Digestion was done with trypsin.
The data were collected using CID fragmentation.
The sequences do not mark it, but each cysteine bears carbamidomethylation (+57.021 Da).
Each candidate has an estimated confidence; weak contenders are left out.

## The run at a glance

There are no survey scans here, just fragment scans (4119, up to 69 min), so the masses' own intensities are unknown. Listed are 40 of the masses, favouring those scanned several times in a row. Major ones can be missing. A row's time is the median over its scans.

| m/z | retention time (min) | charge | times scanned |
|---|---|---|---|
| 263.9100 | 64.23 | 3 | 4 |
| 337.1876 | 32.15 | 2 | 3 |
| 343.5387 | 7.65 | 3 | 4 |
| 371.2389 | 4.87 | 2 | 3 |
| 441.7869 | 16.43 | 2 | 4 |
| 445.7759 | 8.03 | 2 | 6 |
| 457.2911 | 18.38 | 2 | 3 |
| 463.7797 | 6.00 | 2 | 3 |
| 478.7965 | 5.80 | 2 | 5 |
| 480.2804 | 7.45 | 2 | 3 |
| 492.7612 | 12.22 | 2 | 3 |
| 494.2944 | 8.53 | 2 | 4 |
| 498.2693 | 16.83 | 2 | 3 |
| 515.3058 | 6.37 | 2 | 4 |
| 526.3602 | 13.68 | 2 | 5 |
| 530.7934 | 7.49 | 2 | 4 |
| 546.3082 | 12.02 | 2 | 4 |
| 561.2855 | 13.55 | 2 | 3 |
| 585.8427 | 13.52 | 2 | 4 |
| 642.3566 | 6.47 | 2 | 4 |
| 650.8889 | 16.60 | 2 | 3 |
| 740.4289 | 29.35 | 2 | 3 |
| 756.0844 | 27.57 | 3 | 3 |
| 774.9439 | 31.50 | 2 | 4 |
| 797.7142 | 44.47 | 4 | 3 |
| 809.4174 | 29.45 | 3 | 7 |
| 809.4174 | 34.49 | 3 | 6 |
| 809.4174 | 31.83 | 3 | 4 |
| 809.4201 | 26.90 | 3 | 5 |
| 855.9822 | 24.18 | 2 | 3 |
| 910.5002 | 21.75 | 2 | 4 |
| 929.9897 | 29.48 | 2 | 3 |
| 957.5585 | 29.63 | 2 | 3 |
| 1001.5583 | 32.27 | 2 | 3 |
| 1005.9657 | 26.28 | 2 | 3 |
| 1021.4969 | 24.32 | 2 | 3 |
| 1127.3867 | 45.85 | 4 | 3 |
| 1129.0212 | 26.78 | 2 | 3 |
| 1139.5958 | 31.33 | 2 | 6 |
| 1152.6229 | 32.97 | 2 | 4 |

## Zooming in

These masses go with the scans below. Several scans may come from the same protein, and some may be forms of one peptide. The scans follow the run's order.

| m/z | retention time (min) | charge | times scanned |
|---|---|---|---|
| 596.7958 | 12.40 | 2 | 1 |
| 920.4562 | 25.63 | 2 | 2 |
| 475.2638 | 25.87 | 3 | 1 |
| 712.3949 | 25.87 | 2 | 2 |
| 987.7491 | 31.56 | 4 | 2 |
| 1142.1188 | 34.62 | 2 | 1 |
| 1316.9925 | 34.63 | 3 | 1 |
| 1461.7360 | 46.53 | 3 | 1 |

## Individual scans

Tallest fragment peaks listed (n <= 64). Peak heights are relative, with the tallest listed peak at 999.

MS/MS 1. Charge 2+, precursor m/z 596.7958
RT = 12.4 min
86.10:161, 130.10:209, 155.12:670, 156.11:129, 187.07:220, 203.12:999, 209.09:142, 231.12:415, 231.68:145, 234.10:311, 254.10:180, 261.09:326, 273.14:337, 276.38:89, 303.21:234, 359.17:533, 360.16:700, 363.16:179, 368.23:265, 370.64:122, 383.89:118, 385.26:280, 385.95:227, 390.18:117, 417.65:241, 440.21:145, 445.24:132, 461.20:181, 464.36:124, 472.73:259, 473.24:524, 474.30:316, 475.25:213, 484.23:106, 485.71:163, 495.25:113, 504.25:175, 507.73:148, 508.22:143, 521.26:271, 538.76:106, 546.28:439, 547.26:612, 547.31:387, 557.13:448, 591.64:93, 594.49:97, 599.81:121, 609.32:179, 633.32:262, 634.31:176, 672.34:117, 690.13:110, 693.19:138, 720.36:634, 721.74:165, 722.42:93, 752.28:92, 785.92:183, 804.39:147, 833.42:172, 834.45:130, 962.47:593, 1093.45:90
Identified fragments:
- L/I immonium, 86.10
- a2, 203.12
- b2, 231.12
- b3, 360.16
- MELS internal, 461.20
- y9-H2O^2, 472.73
- b4, 473.24
- y4, 475.25
- y5, 546.28
- y10^2, 547.26
- y6, 633.32
- y8, 833.42
- y9, 962.47
Assignment: VMELSSAAQEK - high, 99%

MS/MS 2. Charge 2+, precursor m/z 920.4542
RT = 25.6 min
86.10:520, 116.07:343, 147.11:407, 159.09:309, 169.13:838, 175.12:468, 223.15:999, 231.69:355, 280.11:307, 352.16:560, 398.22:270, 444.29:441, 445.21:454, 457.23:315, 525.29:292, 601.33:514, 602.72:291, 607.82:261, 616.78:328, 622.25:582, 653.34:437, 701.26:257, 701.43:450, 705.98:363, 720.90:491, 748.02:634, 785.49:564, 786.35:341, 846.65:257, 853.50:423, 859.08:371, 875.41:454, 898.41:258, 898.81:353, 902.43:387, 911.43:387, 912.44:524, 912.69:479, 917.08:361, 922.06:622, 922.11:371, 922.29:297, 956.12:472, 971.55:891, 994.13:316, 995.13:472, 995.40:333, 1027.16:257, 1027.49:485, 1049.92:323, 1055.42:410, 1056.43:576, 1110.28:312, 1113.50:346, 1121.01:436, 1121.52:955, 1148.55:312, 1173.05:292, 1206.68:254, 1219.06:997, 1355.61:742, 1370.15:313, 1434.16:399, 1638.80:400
Identified fragments:
- L/I immonium, 86.10
- y1, 175.12
- y4, 444.29
- y7, 785.49
- b11, 1055.42
Assignment: LMANSAGSVADLVEVGIR, carrying a potassium ion in place of a proton (+37.956 Da) at an undetermined site - very low, 35%

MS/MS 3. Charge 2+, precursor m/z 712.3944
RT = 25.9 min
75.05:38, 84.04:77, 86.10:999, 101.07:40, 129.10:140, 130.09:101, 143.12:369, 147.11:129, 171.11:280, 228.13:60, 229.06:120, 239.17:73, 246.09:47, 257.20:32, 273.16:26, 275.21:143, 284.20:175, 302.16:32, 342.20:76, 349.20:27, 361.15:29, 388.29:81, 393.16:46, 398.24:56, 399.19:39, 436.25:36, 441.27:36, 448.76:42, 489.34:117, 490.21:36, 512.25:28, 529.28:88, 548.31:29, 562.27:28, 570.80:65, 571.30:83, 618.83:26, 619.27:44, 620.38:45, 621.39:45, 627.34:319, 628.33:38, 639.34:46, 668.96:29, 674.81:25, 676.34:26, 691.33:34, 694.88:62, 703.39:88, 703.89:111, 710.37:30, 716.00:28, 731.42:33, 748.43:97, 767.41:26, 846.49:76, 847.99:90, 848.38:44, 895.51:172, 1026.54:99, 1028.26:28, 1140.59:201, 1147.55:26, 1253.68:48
Identified fragments:
- Q-NH3 immonium, 84.04
- L/I immonium, 86.10
- Q immonium, 101.07
- y1-H2O, 129.10
- y1-NH3, 130.09
- a2, 143.12
- y1, 147.11
- b2, 171.11
- LN internal, 228.13
- NM internal, 246.09
- y2-H2O, 257.20
- y2, 275.21
- b3, 284.20
- QMT internal, 361.15
- y3, 388.29
- NMF internal, 393.16
- b4, 398.24
- y4, 489.34
- b5-NH3, 512.25
- b5, 529.28
- y9-NH3^2, 562.27
- y9^2, 570.80
- y9^2 M+1, 571.30
- y10-NH3^2, 618.83
- y5, 620.38
- y10^2, 627.34
- b11^2, 639.34
- b6, 676.34
- precursor-H2O^2, 703.39
- precursor-NH3^2, 703.89
- y6-NH3, 731.42
- y6, 748.43
- y7, 895.51
- y8, 1026.54
- y9, 1140.59
- y10, 1253.68
Assignment: GILNMFQMTIKK - high, 99%

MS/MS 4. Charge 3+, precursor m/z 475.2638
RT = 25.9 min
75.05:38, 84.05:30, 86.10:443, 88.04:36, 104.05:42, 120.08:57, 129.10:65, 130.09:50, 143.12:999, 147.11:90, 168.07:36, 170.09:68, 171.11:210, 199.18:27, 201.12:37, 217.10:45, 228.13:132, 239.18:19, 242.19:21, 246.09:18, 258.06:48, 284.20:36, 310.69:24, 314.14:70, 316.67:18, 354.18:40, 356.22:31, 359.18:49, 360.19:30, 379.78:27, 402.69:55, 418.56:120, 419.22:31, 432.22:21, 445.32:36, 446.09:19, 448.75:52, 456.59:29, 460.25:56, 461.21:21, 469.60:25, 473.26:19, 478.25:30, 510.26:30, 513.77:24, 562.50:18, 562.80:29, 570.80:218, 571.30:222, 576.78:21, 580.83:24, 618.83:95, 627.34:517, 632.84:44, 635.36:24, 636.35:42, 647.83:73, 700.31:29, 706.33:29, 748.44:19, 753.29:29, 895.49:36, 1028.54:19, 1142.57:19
The same neutral mass as scan 3, in a different charge state and at about the same time. Shared peaks include scan 3's b2, b3, y1, y6, y9^2 and y10^2.
Identified fragments:
- Q-NH3 immonium, 84.05
- L/I immonium, 86.10
- M immonium, 104.05
- F immonium, 120.08
- y1-H2O, 129.10
- a2, 143.12
- y1, 147.11
- b2, 171.11
- LN internal, 228.13
- b3, 284.20
- y5^2, 310.69
- y10^3, 418.56
- y8^2, 513.77
- y9^2, 570.80
- y9^2 M+1, 571.30
- y10-NH3^2, 618.83
- y10^2, 627.34
- y6, 748.44
Assignment: GILNMFQMTIKK - high, 99%

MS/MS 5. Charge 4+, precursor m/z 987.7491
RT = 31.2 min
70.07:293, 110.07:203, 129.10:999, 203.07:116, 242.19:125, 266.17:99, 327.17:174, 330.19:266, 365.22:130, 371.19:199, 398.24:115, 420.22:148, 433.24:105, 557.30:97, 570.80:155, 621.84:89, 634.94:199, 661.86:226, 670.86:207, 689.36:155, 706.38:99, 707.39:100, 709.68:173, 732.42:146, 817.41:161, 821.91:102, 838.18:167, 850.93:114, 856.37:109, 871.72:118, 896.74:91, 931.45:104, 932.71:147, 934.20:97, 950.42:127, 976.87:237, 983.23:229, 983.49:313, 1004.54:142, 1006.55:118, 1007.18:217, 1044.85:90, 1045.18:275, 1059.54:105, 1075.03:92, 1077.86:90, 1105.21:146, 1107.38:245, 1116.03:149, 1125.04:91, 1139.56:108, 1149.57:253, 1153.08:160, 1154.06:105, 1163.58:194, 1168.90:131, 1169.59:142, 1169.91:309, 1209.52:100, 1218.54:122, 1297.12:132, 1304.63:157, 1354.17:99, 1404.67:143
Identified fragments:
- P immonium, 70.07
- H immonium, 110.07
- b2, 203.07
- EIQ internal, 371.19
- b10^2, 570.80
- b12-H2O^2, 661.86
- b12^2, 670.86
- y6, 689.36
- b13^2, 706.38
- y7, 817.41
- b16^2, 850.93
- precursor-H2O^4, 983.23
- precursor-NH3^4, 983.49
- y9, 1059.54
- y18^2, 1075.03
- y19-NH3^2, 1116.03
- y20^2, 1153.08
- b21^2, 1154.06
- y31^3, 1168.90
- y23^2, 1304.63
- y24^2, 1354.17
- y25^2, 1404.67
Assignment: SDLKPSLYVHTVATMGVNTEYFQHAVEIQGEVQTR - fairly high, 90%

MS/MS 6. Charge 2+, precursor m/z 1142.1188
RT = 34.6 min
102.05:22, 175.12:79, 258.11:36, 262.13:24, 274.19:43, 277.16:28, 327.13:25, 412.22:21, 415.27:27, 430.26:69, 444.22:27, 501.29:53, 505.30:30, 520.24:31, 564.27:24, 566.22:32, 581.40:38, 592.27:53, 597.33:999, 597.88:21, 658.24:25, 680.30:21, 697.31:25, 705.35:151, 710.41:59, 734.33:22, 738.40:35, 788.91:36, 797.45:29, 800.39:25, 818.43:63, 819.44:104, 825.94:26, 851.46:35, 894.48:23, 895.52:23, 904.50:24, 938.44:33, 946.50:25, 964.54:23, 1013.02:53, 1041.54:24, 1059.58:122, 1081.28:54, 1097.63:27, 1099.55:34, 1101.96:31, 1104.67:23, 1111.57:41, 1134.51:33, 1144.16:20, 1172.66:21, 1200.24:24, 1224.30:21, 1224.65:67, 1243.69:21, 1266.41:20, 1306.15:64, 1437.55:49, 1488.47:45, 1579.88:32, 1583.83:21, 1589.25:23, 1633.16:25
Identified fragments:
- E immonium, 102.05
- y1, 175.12
- y2, 274.19
- YL internal, 277.16
- a5, 564.27
- b5, 592.27
- y5, 597.33
- b6, 705.35
- y6, 710.41
- y7, 797.45
- b7, 818.43
- b8, 946.50
- b9, 1059.58
- y10, 1111.57
- b10, 1172.66
- y11, 1224.65
- b11, 1243.69
Assignment: [Carbamyl]-TVQGYLIQILADQSLPPEVR - fairly high, 90%

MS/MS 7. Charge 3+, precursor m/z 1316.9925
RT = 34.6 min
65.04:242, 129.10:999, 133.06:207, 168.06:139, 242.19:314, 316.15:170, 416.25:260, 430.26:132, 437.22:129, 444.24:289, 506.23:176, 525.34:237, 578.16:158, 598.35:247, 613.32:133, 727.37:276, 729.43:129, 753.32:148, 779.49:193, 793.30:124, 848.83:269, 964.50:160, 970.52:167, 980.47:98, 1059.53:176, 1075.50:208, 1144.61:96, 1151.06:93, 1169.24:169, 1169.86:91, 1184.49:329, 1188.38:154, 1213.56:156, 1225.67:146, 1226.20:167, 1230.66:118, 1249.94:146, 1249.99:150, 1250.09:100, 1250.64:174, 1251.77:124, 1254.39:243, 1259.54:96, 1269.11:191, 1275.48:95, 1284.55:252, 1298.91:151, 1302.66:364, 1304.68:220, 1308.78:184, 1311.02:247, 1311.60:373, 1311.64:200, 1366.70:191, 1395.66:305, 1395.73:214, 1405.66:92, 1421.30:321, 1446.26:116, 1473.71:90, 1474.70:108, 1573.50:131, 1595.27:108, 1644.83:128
Identified fragments:
- b3, 316.15
- a4, 416.25
- b4, 444.24
- y9, 1059.53
- y22^2, 1269.11
- y12, 1366.70
- b25^2, 1395.66
- y28-H2O^2, 1595.27
Assignment: SDLKPSLYVHTVATMGVNTEYFQHAVEIQGEVQTR at M+1 - low, 45%; or SDLKPSLYVHTVATMGVN[Deamidated]TEYFQHAVEIQGEVQTR - very low, 10%
The 1 Da shift has two readings: isotope or deamidation.

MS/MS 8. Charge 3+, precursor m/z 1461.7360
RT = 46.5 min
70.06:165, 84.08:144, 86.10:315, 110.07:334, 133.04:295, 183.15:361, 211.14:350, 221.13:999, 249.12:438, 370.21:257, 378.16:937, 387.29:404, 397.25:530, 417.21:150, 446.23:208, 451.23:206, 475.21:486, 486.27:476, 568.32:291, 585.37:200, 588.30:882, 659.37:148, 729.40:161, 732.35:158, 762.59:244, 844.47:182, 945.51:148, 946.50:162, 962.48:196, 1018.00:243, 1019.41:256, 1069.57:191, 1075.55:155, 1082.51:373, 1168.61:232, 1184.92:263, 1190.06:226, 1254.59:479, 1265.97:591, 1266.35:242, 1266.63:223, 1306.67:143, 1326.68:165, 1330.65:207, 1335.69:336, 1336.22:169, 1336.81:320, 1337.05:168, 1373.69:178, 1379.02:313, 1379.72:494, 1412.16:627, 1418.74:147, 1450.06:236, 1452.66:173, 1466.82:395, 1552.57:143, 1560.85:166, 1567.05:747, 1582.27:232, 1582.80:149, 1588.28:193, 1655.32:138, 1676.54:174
Identified fragments:
- P immonium, 70.06
- K-NH3 immonium, 84.08
- L/I immonium, 86.10
- H immonium, 110.07
- C(cam) immonium, 133.04
- a2, 221.13
- b2, 249.12
- b3, 378.16
- y3, 397.25
- b4, 475.21
- b5, 588.30
- b8, 945.51
- y17^2, 1018.00
- y18^2, 1082.51
- y35^3, 1379.02
- y24^2, 1412.16
- b13, 1560.85
- y27^2, 1582.27
Assignment: TFEPLPFLQFINLGCN[Deamidated]LLTELSFGTFQAWHGMQFLHK - low, 55%; or TFEPLPFLQFINLGCNLLTELSFGTFQAWHGMQFLHK at M+1 - very low, 20%; or TFEPLPFLQFINLGCNLLTELSFGTFQ[Deamidated]AWHGMQFLHK - very low, 5%
From: LRRC37A/B like protein 1 C-terminal domain-containing protein (LOC100063851, A0A9L0T5T2)

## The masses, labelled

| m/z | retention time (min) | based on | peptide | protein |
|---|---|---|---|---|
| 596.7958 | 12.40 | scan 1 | VMELSSAAQEK | - |
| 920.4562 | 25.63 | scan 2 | LMANSAGSVADLVEVGIR and a potassium ion in place of a proton (+37.956 Da), position not fixed by the fragments (only a guess) | - |
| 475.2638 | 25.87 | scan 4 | GILNMFQMTIKK | - |
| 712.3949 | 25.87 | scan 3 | GILNMFQMTIKK | - |
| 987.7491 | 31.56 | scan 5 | SDLKPSLYVHTVATMGVNTEYFQHAVEIQGEVQTR | - |
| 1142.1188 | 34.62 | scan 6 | [Carbamyl]-TVQGYLIQILADQSLPPEVR | - |
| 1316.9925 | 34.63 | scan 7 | SDLKPSLYVHTVATMGVNTEYFQHAVEIQGEVQTR at M+1 (only a guess) | - |
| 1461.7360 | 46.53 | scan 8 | TFEPLPFLQFINLGCN[Deamidated]LLTELSFGTFQAWHGMQFLHK (modification uncertain) | LRRC37A/B like protein 1 C-terminal domain-containing protein (A0A9L0T5T2) |